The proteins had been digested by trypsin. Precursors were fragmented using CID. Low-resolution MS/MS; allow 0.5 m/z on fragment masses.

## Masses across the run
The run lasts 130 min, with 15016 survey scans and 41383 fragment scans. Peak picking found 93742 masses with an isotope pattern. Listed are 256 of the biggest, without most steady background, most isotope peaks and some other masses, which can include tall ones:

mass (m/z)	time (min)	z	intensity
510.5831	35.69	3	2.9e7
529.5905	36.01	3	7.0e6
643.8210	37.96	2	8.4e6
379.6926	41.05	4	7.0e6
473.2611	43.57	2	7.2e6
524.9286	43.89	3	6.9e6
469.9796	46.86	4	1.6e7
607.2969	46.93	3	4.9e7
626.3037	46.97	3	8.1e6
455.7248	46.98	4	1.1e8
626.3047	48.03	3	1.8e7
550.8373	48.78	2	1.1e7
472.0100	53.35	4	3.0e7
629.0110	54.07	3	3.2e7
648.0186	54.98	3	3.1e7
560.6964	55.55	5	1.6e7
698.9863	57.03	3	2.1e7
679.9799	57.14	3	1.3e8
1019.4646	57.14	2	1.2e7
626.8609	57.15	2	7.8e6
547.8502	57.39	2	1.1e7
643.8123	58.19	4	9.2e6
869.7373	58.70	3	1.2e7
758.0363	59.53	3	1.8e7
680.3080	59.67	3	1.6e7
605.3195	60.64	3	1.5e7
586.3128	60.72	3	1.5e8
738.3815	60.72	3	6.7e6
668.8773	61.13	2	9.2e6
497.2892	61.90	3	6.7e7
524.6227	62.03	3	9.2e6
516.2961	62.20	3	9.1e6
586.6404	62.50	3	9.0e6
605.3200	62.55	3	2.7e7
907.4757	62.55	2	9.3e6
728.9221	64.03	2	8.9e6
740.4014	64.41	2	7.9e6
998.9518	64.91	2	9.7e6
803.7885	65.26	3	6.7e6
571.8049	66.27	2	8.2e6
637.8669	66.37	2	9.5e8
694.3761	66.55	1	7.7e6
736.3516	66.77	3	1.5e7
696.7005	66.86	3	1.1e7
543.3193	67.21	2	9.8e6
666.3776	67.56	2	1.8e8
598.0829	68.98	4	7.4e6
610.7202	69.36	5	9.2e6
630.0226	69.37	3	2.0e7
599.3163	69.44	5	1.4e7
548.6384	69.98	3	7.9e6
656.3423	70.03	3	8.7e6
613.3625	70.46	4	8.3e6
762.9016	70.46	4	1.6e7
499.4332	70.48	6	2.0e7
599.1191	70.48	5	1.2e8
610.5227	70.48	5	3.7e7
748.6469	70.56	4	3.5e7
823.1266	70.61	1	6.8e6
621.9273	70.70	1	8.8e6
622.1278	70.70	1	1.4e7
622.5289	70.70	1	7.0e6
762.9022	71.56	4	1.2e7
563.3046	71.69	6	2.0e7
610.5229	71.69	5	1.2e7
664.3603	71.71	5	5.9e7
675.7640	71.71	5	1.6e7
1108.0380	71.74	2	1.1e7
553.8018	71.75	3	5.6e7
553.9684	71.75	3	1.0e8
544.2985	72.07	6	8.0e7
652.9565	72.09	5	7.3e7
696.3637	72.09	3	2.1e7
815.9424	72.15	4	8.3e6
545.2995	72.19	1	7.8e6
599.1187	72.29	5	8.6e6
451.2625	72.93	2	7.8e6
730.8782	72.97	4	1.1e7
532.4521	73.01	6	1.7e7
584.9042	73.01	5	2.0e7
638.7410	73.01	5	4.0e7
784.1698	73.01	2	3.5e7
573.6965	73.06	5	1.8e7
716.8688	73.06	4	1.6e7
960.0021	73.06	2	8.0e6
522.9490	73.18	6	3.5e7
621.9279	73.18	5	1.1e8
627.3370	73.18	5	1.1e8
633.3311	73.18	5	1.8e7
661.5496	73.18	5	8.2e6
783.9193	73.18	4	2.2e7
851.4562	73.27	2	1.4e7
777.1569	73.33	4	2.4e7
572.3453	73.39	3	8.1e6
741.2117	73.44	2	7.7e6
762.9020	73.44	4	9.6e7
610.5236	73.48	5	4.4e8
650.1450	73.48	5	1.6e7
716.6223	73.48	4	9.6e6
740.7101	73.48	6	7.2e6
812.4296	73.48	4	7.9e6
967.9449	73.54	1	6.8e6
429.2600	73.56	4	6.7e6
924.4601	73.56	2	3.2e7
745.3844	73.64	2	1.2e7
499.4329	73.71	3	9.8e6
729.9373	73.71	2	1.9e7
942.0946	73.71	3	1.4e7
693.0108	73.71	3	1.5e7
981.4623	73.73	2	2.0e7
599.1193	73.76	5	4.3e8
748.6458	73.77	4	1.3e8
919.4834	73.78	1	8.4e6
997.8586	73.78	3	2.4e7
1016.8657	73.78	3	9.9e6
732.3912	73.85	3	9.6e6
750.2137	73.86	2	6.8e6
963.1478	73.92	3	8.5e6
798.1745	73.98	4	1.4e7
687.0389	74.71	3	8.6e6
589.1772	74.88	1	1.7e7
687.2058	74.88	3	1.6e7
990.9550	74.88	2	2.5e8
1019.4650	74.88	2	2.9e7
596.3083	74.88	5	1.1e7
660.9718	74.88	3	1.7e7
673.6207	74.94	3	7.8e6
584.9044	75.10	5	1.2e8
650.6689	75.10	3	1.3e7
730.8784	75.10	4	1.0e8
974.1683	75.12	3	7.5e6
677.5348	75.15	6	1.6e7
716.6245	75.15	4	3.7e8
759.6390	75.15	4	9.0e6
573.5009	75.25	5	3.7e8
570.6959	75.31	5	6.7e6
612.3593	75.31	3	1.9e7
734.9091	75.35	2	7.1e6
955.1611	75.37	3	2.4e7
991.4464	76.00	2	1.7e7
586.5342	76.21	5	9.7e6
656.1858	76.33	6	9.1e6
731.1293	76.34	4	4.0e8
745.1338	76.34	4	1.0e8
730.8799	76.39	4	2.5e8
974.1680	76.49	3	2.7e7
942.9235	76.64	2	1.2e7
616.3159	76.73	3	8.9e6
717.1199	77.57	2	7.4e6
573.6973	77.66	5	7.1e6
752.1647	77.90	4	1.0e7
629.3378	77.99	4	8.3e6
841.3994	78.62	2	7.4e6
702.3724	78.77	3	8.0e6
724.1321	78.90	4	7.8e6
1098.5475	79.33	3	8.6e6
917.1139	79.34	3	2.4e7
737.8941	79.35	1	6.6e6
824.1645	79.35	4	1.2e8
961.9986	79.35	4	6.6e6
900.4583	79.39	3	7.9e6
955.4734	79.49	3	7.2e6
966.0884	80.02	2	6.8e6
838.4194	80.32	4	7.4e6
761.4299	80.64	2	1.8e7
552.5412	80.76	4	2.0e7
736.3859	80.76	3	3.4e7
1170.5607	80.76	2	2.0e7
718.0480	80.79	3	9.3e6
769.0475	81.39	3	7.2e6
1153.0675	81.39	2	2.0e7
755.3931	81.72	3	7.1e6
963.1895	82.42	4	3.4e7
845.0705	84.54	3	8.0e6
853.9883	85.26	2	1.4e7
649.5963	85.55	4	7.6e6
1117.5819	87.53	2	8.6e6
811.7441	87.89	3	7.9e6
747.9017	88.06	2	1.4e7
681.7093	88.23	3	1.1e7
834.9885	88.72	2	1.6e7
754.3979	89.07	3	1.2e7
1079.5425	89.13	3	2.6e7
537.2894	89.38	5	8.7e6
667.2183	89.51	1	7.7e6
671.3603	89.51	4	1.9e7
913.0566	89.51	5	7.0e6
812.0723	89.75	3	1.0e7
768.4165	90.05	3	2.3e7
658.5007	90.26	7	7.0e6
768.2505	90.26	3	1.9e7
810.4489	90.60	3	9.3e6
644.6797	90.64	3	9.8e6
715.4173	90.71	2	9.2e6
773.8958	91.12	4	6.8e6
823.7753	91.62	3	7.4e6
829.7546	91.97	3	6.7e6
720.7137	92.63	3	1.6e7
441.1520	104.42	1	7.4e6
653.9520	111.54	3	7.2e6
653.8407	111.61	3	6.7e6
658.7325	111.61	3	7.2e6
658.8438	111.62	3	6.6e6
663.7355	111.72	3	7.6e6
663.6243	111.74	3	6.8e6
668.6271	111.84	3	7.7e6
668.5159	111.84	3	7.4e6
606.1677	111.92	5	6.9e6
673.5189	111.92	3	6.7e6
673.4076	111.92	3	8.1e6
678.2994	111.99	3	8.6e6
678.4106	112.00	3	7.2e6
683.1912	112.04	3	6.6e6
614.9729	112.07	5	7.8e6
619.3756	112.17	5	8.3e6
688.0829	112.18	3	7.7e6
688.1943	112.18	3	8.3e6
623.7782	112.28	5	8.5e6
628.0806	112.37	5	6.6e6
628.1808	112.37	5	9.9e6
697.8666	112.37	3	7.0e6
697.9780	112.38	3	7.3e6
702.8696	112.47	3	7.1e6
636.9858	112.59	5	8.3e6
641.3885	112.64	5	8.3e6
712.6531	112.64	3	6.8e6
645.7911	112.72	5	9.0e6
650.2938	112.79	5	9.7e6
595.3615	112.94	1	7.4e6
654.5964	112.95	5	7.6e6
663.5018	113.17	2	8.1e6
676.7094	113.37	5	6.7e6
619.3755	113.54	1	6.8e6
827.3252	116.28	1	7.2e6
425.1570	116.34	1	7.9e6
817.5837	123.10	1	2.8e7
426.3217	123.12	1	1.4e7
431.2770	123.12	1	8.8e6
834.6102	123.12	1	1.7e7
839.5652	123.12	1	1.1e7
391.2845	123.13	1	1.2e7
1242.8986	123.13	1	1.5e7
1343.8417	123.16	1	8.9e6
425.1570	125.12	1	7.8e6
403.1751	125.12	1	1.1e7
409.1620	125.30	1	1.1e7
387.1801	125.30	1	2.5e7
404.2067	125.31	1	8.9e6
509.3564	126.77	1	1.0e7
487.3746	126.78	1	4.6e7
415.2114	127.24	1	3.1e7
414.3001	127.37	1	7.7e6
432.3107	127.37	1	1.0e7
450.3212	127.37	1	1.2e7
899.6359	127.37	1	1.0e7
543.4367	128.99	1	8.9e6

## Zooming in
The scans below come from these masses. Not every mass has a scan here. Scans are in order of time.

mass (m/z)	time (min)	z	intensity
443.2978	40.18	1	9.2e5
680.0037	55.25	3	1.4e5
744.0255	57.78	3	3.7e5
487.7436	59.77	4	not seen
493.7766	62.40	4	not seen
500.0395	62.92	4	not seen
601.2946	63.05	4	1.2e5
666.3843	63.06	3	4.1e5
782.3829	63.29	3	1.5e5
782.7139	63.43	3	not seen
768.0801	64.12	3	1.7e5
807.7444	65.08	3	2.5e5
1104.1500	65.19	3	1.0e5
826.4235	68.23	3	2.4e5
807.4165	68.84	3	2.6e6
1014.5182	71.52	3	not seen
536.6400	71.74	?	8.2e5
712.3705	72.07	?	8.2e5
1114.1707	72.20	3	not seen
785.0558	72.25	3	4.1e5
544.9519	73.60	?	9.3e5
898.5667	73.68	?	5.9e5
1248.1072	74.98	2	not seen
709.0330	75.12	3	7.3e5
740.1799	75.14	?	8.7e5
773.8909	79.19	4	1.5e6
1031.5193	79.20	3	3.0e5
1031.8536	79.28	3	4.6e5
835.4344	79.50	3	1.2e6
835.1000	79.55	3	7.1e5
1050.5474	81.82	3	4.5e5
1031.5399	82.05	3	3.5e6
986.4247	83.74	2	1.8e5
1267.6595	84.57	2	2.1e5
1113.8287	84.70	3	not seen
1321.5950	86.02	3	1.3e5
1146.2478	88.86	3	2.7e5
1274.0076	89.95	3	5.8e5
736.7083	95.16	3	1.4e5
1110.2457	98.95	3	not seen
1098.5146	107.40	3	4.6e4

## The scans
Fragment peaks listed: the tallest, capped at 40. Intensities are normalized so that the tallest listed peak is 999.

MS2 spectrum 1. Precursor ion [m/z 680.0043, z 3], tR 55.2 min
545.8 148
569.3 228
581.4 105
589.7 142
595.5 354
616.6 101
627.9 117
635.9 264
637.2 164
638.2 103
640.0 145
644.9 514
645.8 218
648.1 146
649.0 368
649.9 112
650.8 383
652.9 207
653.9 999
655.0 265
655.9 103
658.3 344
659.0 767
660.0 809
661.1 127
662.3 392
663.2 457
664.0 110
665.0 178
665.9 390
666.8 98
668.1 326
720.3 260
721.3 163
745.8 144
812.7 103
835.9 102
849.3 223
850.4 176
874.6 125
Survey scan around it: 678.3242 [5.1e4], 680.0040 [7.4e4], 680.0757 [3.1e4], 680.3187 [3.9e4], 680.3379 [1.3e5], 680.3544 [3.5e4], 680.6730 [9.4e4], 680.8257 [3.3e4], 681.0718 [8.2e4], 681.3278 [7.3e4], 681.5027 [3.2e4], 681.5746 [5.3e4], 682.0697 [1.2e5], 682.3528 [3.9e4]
Interpretation: Q(deam)KGADFLVTEVEN(deam)GGSLGSK
Est. probability: 60%
What each peak is: {"b10++": 545.8, "y12++": 589.7, "b11++": 595.5, "b6": 648.1, "b12++": 660.0, "y8": 720.3, "b14++": 745.8, "y9": 849.3, "b17++": 874.6}

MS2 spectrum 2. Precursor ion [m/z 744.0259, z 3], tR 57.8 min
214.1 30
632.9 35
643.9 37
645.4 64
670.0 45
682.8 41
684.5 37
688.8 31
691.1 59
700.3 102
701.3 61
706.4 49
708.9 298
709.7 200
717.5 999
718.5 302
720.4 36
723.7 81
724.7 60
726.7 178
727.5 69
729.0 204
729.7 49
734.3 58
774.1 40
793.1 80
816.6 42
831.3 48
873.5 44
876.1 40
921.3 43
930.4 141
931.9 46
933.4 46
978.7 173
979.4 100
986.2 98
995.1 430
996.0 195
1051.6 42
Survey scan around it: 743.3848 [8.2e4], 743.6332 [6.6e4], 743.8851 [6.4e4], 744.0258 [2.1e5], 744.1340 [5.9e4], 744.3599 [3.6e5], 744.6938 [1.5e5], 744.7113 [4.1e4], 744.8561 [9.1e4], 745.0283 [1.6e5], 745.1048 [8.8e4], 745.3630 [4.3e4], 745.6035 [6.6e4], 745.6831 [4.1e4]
Interpretation: (cam)-ALEDLAQELEKENYHDQK
Est. probability: 35%
What each peak is: {"a2": 214.1, "y13++": 816.6, "y15++": 930.4, "y7": 933.4, "b16++": 978.7, "y16-H2O++": 986.2, "y16++": 995.1, "y17++": 1051.6}

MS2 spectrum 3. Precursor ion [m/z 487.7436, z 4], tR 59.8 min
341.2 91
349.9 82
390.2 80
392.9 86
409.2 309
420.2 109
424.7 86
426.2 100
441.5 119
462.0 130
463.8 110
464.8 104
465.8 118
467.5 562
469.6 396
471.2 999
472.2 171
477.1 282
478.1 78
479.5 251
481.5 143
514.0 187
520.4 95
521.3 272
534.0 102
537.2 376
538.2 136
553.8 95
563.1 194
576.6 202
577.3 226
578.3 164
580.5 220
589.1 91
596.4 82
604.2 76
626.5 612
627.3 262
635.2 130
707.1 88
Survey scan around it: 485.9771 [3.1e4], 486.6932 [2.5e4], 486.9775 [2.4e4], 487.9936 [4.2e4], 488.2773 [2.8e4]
Interpretation: none found

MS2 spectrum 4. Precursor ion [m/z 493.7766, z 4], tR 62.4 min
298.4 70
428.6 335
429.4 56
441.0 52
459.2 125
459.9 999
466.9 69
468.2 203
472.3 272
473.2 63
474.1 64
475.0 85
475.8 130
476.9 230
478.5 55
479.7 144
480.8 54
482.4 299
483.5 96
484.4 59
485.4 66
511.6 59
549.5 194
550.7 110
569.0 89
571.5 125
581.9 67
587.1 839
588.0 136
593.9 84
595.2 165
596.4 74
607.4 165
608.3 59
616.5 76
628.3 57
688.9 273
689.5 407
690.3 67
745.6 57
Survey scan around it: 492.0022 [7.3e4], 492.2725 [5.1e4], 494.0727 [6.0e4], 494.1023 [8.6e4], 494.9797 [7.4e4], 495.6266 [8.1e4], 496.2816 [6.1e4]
Interpretation: no peptide assigned

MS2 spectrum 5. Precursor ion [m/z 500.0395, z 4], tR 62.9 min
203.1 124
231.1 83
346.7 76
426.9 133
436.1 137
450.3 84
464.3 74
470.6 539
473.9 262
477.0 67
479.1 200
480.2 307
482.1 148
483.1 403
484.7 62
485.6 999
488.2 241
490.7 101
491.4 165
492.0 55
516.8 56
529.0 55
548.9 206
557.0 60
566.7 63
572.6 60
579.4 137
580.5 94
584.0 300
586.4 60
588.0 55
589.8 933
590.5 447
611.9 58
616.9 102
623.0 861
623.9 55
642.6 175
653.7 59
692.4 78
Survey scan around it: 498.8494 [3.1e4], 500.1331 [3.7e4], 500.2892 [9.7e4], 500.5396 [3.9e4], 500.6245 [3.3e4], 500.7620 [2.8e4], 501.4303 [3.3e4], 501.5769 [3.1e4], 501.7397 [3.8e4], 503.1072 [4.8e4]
Interpretation: MVVELLHKEIILETTTK
Est. probability: 95%
What each peak is: {"a2": 203.1, "b2": 231.1, "y6++": 346.7, "b11+++": 436.1, "y4": 450.3, "b12+++": 473.9, "y5": 579.4, "y15+++": 589.8, "y16+++": 623.0, "b11++": 653.7, "y6": 692.4}

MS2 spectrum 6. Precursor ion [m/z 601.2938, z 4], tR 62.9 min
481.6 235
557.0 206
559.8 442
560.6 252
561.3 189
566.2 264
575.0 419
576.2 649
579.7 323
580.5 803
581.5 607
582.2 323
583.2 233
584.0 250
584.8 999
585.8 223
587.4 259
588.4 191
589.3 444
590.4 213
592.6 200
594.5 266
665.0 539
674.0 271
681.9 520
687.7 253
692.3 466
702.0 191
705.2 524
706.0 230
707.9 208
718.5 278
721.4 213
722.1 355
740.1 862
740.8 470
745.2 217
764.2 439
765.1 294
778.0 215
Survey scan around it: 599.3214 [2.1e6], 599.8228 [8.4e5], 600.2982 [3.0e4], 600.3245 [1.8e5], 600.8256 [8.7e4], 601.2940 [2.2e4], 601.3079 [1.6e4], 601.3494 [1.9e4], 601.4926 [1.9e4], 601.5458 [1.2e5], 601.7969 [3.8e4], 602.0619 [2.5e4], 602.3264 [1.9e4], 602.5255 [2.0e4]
Interpretation: LADEQYQLLSSAH(cam)AVEMFHR
Est. probability: 15%
Alternatives: LADEQYQLLSSAHAVEMFH(cam)R, 10%; LADEQYQLLSSAHAVEM(cam)FHR, 10%; LADEQYQLLSSAHAVE(cam)MFHR, 5%
What each peak is (first sequence): {"y11++": 665.0, "y12++": 721.4, "y13++": 778.0}

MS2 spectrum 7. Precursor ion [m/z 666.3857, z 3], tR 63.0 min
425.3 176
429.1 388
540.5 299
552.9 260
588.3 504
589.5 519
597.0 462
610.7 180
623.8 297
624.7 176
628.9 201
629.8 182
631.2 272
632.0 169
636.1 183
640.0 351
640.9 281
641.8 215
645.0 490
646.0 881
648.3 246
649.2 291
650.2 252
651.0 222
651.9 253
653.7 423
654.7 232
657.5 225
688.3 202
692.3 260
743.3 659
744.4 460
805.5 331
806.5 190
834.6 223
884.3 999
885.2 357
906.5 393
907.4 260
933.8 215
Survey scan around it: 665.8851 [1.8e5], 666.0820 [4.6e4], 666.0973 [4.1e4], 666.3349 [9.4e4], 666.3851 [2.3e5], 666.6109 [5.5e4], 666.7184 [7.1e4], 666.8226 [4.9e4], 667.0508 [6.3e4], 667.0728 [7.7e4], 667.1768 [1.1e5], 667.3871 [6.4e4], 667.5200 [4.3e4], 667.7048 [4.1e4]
Interpretation: MVVELLHKEIILETTTK
Est. probability: 90%
What each peak is: {"b9++": 540.5, "y10++": 588.3, "b10++": 597.0, "b11++": 653.7, "y6": 692.3, "y7": 805.5, "y7 isotope": 806.5, "y14++": 834.6, "y15++": 884.3, "y16++": 933.8}

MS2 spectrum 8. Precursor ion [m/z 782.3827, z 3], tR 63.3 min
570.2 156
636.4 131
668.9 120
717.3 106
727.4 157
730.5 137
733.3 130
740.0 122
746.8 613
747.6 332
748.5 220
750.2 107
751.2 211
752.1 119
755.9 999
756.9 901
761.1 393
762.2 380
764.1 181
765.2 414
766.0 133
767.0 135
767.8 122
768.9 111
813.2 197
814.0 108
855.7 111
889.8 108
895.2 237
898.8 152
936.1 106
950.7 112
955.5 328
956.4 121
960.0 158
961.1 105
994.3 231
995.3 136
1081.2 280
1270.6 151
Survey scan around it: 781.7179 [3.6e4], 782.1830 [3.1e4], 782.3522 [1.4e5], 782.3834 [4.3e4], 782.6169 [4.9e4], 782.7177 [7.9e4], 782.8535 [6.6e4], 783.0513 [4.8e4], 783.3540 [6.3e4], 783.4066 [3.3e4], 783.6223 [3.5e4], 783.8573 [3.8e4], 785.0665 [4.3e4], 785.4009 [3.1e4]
Interpretation: LADEQYQLLSSAHAVEMFHR
Est. probability: 90%
What each peak is: {"y11++": 636.4, "y15++": 895.2, "y18++": 1081.2}

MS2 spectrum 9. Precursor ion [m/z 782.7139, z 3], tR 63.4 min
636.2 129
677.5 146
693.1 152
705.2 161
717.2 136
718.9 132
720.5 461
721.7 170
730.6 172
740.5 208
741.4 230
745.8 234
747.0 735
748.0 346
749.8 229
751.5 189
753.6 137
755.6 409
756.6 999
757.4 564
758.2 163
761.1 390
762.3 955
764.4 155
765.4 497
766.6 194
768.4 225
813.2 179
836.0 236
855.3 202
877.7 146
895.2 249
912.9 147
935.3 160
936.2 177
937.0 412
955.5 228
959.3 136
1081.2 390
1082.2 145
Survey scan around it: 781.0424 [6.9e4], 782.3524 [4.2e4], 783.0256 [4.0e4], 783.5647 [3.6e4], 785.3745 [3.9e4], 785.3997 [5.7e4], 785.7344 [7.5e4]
Interpretation: LADEQYQLLSSAHAVEMFHR via the M+1 peak
Est. probability: 35%
What each peak is: {"y11++": 636.2, "y12++": 693.1, "b14-H2O++": 755.6, "b14++": 764.4, "y15++": 895.2, "y16++": 959.3, "y18++": 1081.2}

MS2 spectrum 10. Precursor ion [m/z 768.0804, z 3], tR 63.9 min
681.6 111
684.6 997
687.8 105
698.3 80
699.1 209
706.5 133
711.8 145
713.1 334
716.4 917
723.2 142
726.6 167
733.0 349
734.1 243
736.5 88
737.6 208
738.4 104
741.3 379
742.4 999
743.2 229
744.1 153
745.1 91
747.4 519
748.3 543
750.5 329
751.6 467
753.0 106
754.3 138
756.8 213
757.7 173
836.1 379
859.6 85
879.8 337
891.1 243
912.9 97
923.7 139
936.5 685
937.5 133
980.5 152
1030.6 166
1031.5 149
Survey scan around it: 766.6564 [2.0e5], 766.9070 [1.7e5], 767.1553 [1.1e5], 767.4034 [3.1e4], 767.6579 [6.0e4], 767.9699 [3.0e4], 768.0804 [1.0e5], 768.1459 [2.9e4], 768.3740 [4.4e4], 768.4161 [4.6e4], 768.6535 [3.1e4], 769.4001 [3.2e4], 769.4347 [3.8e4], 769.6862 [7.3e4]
Interpretation: NQTLQNEILGHAPRVEDVLR
Est. probability: 90%
What each peak is: {"y12++": 681.6, "y15++": 859.6, "y16++": 923.7, "y18++": 1030.6}

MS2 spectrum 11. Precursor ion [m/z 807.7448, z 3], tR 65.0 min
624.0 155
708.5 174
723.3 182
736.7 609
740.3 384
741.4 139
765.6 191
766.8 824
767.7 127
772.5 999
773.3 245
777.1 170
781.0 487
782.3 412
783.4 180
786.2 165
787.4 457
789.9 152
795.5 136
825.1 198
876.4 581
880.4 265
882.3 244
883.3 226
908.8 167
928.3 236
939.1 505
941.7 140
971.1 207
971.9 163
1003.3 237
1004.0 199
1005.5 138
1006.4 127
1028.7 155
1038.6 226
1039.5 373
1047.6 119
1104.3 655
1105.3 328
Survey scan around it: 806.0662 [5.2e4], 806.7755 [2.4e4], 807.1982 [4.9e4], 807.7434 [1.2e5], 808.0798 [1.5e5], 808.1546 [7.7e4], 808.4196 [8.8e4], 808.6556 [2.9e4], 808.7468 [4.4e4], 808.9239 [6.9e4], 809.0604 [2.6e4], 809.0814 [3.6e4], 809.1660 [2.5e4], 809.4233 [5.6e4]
Interpretation: TLMAQIDGVN(deam)LAANNLVESGHPR
Est. probability: 30%
Alternatives: TLMAQIDGVNLAANN(deam)LVESGHPR, 25%; TLMAQIDGVNLAAN(deam)NLVESGHPR, 25%
What each peak is (first sequence): {"y21+++": 736.7, "y16++": 825.1, "y17++": 882.3, "y18++": 939.1, "y19++": 1003.3, "y20++": 1038.6, "y21++": 1104.3}

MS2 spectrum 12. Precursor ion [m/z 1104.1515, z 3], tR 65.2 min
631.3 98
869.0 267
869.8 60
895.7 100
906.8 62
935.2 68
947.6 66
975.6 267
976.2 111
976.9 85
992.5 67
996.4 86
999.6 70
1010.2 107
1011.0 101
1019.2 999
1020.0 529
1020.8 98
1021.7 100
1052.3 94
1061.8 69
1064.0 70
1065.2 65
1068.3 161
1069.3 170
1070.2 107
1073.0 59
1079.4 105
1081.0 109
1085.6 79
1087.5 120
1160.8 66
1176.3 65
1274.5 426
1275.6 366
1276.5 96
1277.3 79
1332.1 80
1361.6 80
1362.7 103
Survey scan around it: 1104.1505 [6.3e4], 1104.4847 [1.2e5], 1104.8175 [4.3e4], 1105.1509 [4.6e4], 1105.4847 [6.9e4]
Interpretation: (cam)-GVNSC(cam)QQC(cam)LAVSPVC(cam)AWC(cam)SDETLSQGSPR
Est. probability: 35%
What each peak is: {"y6": 631.3, "y17++": 975.6, "y18++": 1019.2, "y19++ or b18++": 1068.3, "y11": 1176.3, "b11": 1274.5, "b11 isotope": 1275.6, "b12": 1361.6}

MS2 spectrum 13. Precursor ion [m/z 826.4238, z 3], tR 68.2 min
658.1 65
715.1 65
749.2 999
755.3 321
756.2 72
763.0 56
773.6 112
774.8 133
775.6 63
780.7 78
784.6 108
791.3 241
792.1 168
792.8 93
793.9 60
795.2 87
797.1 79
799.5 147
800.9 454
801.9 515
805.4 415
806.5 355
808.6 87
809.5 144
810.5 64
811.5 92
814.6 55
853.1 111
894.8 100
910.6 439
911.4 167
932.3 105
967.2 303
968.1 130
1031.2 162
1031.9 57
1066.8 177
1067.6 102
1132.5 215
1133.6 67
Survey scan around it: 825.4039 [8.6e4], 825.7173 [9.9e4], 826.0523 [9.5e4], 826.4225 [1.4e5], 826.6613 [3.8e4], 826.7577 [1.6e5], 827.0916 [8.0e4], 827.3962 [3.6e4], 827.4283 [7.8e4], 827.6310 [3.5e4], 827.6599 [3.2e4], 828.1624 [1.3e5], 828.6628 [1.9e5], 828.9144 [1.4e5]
Interpretation: none found

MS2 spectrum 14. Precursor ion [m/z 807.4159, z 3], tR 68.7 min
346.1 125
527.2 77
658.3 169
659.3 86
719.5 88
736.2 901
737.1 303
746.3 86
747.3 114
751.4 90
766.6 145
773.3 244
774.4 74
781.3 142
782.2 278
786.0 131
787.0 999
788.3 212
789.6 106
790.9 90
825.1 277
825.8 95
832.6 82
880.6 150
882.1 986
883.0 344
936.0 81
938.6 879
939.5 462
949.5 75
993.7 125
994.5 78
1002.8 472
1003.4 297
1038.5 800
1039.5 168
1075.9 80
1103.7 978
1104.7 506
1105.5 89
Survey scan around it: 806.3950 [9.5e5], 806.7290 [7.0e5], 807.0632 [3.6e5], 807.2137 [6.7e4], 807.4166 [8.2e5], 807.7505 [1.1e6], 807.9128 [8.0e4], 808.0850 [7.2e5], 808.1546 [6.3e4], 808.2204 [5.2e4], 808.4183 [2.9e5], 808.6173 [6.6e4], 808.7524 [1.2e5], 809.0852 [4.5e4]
Interpretation: TLMAQIDGVNLAANNLVESGHPR
Est. probability: 90%
What each peak is: {"b3": 346.1, "b5-H2O": 527.2, "b6": 658.3, "b6 isotope": 659.3, "y21+++": 736.2, "y14++": 746.3, "b7": 773.3, "b7 isotope": 774.4, "y7": 781.3, "y17++": 882.1, "y18++": 938.6, "y19-H2O++": 993.7, "y19++": 1002.8, "y20++": 1038.5, "y21++": 1103.7}

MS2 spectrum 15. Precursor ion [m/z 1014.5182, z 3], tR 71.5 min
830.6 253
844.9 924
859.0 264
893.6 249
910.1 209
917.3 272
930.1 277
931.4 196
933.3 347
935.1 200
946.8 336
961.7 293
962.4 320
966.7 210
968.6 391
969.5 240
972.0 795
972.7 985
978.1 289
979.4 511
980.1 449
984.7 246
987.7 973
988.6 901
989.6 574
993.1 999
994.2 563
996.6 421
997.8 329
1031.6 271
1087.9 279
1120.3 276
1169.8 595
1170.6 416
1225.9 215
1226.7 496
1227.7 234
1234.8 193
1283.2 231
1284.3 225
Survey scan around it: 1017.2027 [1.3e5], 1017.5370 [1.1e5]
Interpretation: unknown

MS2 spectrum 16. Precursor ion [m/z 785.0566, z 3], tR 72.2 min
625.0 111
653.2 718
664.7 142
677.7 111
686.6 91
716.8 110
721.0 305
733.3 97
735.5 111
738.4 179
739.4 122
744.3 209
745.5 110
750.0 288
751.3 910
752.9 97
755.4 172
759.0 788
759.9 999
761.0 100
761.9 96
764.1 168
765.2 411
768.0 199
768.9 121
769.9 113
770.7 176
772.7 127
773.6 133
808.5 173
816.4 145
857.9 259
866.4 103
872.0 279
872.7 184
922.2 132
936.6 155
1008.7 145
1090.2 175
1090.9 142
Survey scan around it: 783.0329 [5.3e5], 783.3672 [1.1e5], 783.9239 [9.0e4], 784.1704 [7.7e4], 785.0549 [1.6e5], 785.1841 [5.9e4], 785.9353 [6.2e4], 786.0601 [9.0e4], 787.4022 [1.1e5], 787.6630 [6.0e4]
Interpretation: (cam)-LHFFMPGFAPLTAQGSQQYR
Est. probability: 35%
What each peak is: {"y11++": 625.0, "b5": 733.3, "y6": 738.4, "b13++": 744.3, "b14++": 808.5, "y7": 866.4, "b18++": 1008.7, "b19++": 1090.2}

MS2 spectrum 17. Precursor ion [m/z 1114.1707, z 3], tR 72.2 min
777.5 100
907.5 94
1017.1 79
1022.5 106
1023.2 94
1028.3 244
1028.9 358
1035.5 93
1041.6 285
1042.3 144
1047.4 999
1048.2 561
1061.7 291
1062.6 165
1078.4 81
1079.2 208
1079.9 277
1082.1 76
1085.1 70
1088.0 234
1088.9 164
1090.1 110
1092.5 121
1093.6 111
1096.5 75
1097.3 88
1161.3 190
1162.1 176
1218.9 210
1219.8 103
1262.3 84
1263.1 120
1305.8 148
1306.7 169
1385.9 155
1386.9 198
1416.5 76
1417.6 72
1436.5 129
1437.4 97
Interpretation: SLGPNTC(cam)SSN(deam)GSSLYFIHGPNLYC(cam)YSSIDK via the M+1 peak
Est. probability: 85%
What each peak is: {"y13++": 777.5, "y15++": 907.5, "y27+++": 1028.3, "y8": 1035.5, "y28+++": 1047.4, "y29+++": 1085.1, "b21++": 1096.5, "y20++": 1161.3, "y21++": 1218.9, "y22++": 1262.3, "y23++ or b24-H2O++": 1305.8, "y24++": 1385.9, "y12": 1416.5, "y12 isotope": 1417.6, "y25++": 1436.5}

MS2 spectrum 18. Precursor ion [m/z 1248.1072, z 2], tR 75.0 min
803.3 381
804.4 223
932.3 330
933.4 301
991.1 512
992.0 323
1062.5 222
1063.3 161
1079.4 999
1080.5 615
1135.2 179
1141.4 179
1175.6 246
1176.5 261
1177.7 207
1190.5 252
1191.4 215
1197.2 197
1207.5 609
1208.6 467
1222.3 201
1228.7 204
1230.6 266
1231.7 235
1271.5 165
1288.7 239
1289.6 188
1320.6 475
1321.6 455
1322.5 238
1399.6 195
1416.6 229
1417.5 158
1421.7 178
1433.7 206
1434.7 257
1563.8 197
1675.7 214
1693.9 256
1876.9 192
Interpretation: (cam)-GTQLYEANQLLQFENNAEDLK
Est. probability: 25%
What each peak is: {"y7": 803.3, "y7 isotope": 804.4, "y8": 932.3, "b9": 1062.5, "b9 isotope": 1063.3, "y9": 1079.4, "y9 isotope": 1080.5, "b10": 1175.6, "y10-NH3": 1190.5, "y10-NH3 isotope": 1191.4, "y10": 1207.5, "y10 isotope": 1208.6, "b11-NH3": 1271.5, "b11": 1288.7, "b11 isotope": 1289.6, "y11": 1320.6, "y11 isotope": 1321.6, "b12-NH3": 1399.6, "b12": 1416.6, "b12 isotope": 1417.5, "y12": 1433.7, "b13": 1563.8, "y14 or b14-NH3": 1675.7}

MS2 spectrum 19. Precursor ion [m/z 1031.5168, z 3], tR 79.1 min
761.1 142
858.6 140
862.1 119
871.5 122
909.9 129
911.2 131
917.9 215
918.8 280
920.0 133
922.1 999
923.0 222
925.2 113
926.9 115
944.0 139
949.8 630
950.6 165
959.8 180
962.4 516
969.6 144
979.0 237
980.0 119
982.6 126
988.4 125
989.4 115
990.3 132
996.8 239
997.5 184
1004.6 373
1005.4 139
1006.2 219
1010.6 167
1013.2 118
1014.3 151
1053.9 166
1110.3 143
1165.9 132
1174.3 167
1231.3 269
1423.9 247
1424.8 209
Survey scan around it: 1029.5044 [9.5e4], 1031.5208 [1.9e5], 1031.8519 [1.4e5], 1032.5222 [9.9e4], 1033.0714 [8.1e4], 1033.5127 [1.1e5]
Interpretation: FVTGDIIQIINKDDSNWWQGRVEGSSK
Est. probability: 90%
What each peak is: {"y13++": 761.1, "y22+++": 858.6, "y25+++": 949.8, "y18++": 1053.9, "y19++": 1110.3, "y20++": 1174.3, "y25++": 1423.9}

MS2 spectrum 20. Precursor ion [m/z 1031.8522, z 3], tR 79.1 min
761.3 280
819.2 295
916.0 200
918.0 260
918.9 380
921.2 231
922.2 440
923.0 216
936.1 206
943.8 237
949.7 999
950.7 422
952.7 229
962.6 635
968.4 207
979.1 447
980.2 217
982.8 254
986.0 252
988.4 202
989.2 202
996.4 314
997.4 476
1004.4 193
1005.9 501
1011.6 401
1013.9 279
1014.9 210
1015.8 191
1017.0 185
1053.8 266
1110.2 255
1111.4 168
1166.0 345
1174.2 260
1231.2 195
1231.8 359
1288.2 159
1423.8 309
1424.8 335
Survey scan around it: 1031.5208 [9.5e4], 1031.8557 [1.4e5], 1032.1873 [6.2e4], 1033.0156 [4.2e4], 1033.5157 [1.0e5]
Interpretation: FVTGDIIQIINKDDSNWWQGRVEGSSK via the M+1 peak
Est. probability: 35%
Alternatives: FVTGDIIQIINKDDSN(deam)WWQGRVEGSSK, 25%; FVTGDIIQIINKDDSNWWQ(deam)GRVEGSSK, 10%; FVTGDIIQIIN(deam)KDDSNWWQGRVEGSSK, 5%
What each peak is (first sequence): {"y13++": 761.3, "y8": 819.2, "y24+++": 916.0, "y25+++": 949.7, "y26+++ or b26+++": 982.8, "y17++": 997.4, "y18++": 1053.8, "y19++": 1110.2, "b20++": 1166.0, "y20++": 1174.2, "y25++": 1423.8}

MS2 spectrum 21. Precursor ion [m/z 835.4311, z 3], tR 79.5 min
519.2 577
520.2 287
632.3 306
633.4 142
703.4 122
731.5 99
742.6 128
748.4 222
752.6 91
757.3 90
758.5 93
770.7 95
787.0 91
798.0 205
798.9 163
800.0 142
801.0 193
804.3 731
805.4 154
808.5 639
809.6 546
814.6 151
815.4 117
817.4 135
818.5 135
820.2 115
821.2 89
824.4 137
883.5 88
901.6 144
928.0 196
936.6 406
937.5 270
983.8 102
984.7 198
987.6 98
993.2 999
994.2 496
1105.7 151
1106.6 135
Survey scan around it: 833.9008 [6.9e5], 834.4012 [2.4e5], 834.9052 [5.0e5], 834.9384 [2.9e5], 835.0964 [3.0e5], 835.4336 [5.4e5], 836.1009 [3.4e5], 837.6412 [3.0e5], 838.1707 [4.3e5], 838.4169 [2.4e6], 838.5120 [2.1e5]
Interpretation: DVDRIIGLDQVAGMSETALPGAFK via the M+1 peak
Est. probability: 15%
Alternatives: DVDRIIGLDQ(deam)VAGMSETALPGAFK, 15%
What each peak is (first sequence): {"y5": 519.2, "y6": 632.3, "y6 isotope": 633.4, "y7": 703.4, "b14++": 742.6, "y8": 804.3, "y8 isotope": 805.4, "b18++": 936.6, "b19++": 993.2, "b22++": 1105.7}

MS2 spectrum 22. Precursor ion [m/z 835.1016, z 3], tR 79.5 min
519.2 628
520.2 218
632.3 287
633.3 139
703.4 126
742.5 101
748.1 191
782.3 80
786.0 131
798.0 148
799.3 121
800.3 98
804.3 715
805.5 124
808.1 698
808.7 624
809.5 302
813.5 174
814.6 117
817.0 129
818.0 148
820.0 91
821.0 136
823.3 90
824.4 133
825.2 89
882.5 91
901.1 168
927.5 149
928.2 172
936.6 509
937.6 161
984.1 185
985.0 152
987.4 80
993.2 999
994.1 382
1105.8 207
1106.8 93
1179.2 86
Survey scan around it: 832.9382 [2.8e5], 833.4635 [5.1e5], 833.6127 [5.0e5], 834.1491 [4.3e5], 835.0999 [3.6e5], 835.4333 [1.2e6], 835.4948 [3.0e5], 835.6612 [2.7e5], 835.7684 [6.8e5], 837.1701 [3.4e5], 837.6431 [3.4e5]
Interpretation: DVDRIIGLDQVAGMSETALPGAFK
Est. probability: 90%
What each peak is: {"y5": 519.2, "y5 isotope": 520.2, "y6": 632.3, "y6 isotope": 633.3, "y7": 703.4, "b14++": 742.5, "b15++": 786.0, "y8": 804.3, "y8 isotope": 805.5, "b8": 882.5, "b17++": 901.1, "b18-H2O++": 927.5, "b18++": 936.6, "b19-H2O++": 984.1, "b19++": 993.2, "b22++": 1105.8, "b23++": 1179.2}

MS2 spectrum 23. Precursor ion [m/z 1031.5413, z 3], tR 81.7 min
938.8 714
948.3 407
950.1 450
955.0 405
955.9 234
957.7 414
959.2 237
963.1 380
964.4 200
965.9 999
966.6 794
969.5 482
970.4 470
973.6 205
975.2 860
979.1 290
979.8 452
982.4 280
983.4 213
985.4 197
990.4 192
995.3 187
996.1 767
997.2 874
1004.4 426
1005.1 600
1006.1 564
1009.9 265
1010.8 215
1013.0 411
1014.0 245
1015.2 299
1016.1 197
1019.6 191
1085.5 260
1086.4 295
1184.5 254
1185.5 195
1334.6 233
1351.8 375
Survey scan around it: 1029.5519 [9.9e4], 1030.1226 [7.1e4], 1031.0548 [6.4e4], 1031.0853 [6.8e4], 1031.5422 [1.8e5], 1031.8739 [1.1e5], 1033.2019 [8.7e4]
Interpretation: NIILEEGKEILVGDVGQTVDDPYTTFVK
Est. probability: 60%
What each peak is: {"b18++": 955.0, "y9": 1085.5, "y10": 1184.5, "y10 isotope": 1185.5, "b12": 1351.8}

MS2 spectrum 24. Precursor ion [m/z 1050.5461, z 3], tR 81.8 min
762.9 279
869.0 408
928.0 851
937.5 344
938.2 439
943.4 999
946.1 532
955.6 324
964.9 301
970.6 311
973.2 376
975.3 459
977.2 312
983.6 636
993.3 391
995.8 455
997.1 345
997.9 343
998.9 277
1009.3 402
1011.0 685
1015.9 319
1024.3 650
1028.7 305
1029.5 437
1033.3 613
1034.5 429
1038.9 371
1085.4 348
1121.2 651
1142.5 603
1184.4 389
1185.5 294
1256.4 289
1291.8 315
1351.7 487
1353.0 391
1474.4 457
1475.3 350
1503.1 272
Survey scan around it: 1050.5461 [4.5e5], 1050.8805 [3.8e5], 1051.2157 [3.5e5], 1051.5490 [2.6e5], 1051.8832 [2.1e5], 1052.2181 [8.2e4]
Interpretation: (cam)-NIILEEGKEILVGDVGQTVDDPYTTFVK
Est. probability: 30%
What each peak is: {"b16++": 869.0, "y8": 970.6, "b18++": 983.6, "b19++": 1033.3, "y9": 1085.4, "y10": 1184.4, "y10 isotope": 1185.5}

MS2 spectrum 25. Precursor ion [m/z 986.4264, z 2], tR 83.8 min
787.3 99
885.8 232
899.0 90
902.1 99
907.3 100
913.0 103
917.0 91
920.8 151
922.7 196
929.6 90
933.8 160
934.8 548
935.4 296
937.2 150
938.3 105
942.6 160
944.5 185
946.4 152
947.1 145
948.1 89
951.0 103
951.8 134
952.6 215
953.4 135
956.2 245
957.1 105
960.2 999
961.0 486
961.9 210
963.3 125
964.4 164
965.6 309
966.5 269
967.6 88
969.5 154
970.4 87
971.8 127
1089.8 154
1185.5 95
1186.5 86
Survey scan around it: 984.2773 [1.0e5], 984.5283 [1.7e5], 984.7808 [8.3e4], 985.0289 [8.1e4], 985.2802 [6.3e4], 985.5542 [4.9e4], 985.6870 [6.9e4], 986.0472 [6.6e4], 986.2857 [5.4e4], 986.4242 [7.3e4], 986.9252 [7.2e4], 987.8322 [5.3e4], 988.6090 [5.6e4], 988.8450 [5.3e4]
Interpretation: not identified

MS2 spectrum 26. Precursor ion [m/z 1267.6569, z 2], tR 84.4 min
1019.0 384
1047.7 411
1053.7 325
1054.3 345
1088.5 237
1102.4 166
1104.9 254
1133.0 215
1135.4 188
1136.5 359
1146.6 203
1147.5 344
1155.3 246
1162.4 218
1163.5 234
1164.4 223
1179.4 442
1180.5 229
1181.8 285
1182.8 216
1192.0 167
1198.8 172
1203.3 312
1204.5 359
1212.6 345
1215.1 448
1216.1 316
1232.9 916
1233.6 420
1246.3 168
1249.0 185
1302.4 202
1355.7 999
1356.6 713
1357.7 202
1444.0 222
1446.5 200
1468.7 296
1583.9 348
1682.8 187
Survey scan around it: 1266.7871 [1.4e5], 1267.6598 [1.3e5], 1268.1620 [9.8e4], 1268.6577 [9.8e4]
Interpretation: (cam)-GVNLPNAEVDLPGLSEQDLLDLR
Est. probability: 35%
What each peak is: {"y19++": 1047.7, "y9": 1088.5, "b11-NH3": 1162.4, "b11": 1179.4, "b11 isotope": 1180.5, "y12": 1355.7, "y12 isotope": 1356.6, "y13": 1468.7, "y14": 1583.9, "y15": 1682.8}

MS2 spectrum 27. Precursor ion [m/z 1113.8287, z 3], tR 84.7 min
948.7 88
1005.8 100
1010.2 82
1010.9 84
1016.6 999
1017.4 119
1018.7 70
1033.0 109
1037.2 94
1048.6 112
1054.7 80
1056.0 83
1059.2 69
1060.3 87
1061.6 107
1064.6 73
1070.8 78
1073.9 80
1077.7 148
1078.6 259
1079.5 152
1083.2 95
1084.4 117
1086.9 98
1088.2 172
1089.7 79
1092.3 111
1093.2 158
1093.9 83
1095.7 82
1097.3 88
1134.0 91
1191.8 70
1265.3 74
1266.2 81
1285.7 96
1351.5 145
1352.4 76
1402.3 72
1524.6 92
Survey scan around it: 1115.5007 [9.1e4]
Interpretation: YEPFSFADDIGSN(deam)NC(cam)GYYDLQAVLTHQGR via the M+1 peak
Est. probability: 35%
Alternatives: YEPFSFADDIGSNNC(cam)GYYDLQAVLTHQ(deam)GR via the M+1 peak, 20%
What each peak is (first sequence): {"y17++": 1005.8, "y27+++": 1016.6, "y28+++": 1059.2, "y19++": 1077.7, "y20++": 1134.0, "y21++": 1191.8, "b22++": 1265.3}

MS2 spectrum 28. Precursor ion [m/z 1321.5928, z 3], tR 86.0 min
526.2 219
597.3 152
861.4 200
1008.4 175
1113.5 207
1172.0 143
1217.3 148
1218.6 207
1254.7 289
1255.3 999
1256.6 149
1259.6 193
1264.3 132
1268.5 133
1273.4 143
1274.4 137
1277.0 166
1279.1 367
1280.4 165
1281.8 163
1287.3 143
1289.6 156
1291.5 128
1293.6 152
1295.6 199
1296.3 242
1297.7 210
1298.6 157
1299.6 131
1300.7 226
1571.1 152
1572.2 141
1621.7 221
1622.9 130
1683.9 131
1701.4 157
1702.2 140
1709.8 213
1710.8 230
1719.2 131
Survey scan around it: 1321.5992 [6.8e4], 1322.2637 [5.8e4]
Interpretation: VTC(cam)TVC(cam)TPDGSEVDVDVVEN(deam)EDGTFDIFYTAPQPGK
Est. probability: 65%
Alternatives: VTC(cam)TVC(cam)TPDGSEVDVDVVENEDGTFDIFYTAPQPGK via the M+1 peak, 10%
What each peak is (first sequence): {"y5": 526.2, "y6": 597.3, "y8": 861.4, "y9": 1008.4, "y21++": 1172.0, "y11-H2O": 1218.6, "y23++": 1279.1, "y29++": 1571.1, "y30++": 1621.7, "b30++": 1683.9, "y31++": 1702.2, "b31++": 1719.2}

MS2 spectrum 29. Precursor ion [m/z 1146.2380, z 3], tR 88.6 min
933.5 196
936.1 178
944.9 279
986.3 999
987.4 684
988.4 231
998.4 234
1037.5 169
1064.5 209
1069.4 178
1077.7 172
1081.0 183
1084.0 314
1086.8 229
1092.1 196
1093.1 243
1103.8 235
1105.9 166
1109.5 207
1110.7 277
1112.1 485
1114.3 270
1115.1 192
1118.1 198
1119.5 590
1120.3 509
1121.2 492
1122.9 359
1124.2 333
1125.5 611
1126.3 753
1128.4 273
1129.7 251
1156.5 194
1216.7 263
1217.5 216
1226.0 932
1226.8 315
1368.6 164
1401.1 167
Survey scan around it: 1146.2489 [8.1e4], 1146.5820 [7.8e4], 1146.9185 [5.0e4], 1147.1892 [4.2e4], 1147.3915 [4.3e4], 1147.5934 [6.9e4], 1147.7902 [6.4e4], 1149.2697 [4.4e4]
Interpretation: ALDRN(deam)GDGVVDIGELQQGLQ(deam)SLGIPLGQDAEEK
Est. probability: 15%
Alternatives: ALDRN(deam)GDGVVDIGELQ(deam)QGLQSLGIPLGQDAEEK, 15%; ALDRN(deam)GDGVVDIGELQQ(deam)GLQSLGIPLGQDAEEK, 15%
What each peak is (first sequence): {"y9": 986.3, "y9 isotope": 987.4, "b10": 998.4, "y20++": 1077.7, "y21++": 1105.9, "y11": 1156.5, "b24++": 1226.0}

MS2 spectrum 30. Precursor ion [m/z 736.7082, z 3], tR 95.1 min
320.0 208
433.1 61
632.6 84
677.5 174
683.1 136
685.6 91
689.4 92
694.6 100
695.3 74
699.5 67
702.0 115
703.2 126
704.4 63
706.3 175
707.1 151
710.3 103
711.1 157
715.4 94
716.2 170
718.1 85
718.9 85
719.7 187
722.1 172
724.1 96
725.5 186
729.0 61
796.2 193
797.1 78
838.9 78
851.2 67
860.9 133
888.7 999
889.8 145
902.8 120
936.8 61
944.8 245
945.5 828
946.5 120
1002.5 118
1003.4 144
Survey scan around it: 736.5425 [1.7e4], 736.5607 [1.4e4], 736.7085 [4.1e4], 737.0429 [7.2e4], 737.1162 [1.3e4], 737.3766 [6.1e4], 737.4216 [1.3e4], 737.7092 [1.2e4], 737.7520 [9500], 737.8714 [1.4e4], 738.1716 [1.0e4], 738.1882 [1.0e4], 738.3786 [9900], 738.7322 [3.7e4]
Interpretation: (cam)-FDLGQDVIDFTGHALALYR
Est. probability: 40%
What each peak is: {"b2": 320.0, "y11++": 632.6, "b12++": 683.1, "y6": 706.3, "b6-NH3": 716.2, "y14++": 796.2, "y16++": 888.7, "y17++": 944.8, "y18++": 1002.5}

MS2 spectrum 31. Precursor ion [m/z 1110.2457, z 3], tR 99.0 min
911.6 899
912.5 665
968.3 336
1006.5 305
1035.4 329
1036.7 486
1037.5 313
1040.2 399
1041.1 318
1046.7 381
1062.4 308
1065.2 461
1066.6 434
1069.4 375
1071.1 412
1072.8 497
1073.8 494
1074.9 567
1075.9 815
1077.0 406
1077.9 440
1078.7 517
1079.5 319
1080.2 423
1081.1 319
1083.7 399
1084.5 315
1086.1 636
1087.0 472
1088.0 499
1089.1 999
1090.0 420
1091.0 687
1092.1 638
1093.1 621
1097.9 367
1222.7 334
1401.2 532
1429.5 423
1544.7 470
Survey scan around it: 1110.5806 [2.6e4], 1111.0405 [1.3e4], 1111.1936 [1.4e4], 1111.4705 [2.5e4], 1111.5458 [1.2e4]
Interpretation: QIETGPFLEAVAHLPPFFDC(cam)LGSPVFTPIK via the M+1 peak
Est. probability: 50%
What each peak is: {"y16++": 911.6, "y17++": 968.3, "y18++": 1036.7}

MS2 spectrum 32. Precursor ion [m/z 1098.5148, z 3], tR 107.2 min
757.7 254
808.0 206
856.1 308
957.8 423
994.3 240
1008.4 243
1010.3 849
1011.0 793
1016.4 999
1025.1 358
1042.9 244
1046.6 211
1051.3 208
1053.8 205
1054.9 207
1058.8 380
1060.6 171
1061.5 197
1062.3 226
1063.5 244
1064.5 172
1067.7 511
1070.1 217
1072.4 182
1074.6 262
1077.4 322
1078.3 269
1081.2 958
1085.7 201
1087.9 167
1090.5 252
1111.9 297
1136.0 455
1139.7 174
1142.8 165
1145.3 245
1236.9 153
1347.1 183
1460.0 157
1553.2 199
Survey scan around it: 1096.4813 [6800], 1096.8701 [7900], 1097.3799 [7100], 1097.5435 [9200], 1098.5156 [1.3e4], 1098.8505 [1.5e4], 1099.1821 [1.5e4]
Interpretation: DSTLIMQLLRDNLTLWTSDQQDEEAGEGN via the M+1 peak
Est. probability: 45%
What each peak is: {"b13++": 757.7, "b14++": 808.0, "b16++": 957.8, "b17++": 1008.4, "y20++": 1139.7}

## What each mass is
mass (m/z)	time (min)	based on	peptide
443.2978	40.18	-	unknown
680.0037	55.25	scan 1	Q(deam)KGADFLVTEVEN(deam)GGSLGSK (uncertain)
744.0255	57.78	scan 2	(cam)-ALEDLAQELEKENYHDQK (only a guess)
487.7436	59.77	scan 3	unknown
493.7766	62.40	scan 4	unknown
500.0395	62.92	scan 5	MVVELLHKEIILETTTK
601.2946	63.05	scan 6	LADEQYQLLSSAH(cam)AVEMFHR (only a guess)
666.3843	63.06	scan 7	MVVELLHKEIILETTTK
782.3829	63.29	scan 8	LADEQYQLLSSAHAVEMFHR
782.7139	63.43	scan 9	LADEQYQLLSSAHAVEMFHR via the M+1 peak (only a guess)
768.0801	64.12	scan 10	NQTLQNEILGHAPRVEDVLR
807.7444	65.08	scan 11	TLMAQIDGVN(deam)LAANNLVESGHPR (only a guess)
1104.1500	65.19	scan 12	(cam)-GVNSC(cam)QQC(cam)LAVSPVC(cam)AWC(cam)SDETLSQGSPR (only a guess)
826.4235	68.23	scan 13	unknown
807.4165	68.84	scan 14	TLMAQIDGVNLAANNLVESGHPR
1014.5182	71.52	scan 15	unknown
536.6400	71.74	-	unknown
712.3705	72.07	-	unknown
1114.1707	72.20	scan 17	SLGPNTC(cam)SSN(deam)GSSLYFIHGPNLYC(cam)YSSIDK via the M+1 peak
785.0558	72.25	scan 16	(cam)-LHFFMPGFAPLTAQGSQQYR (only a guess)
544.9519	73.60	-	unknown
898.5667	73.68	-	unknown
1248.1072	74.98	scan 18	(cam)-GTQLYEANQLLQFENNAEDLK (only a guess)
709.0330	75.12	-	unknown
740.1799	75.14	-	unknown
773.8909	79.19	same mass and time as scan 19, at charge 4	FVTGDIIQIINKDDSNWWQGRVEGSSK
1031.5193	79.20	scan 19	FVTGDIIQIINKDDSNWWQGRVEGSSK
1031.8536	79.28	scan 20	FVTGDIIQIINKDDSNWWQGRVEGSSK via the M+1 peak (uncertain)
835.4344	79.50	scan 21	DVDRIIGLDQVAGMSETALPGAFK via the M+1 peak (only a guess)
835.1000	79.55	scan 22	DVDRIIGLDQVAGMSETALPGAFK
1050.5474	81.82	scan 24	(cam)-NIILEEGKEILVGDVGQTVDDPYTTFVK (only a guess)
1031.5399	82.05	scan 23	NIILEEGKEILVGDVGQTVDDPYTTFVK (uncertain)
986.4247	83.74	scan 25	unknown
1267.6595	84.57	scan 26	(cam)-GVNLPNAEVDLPGLSEQDLLDLR (only a guess)
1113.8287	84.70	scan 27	YEPFSFADDIGSN(deam)NC(cam)GYYDLQAVLTHQGR via the M+1 peak (only a guess)
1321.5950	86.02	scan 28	VTC(cam)TVC(cam)TPDGSEVDVDVVEN(deam)EDGTFDIFYTAPQPGK (uncertain)
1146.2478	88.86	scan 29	ALDRN(deam)GDGVVDIGELQQGLQ(deam)SLGIPLGQDAEEK (only a guess)
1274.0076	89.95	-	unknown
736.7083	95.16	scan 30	(cam)-FDLGQDVIDFTGHALALYR (only a guess)
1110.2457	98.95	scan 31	QIETGPFLEAVAHLPPFFDC(cam)LGSPVFTPIK via the M+1 peak (uncertain)
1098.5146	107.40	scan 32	DSTLIMQLLRDNLTLWTSDQQDEEAGEGN via the M+1 peak (only a guess)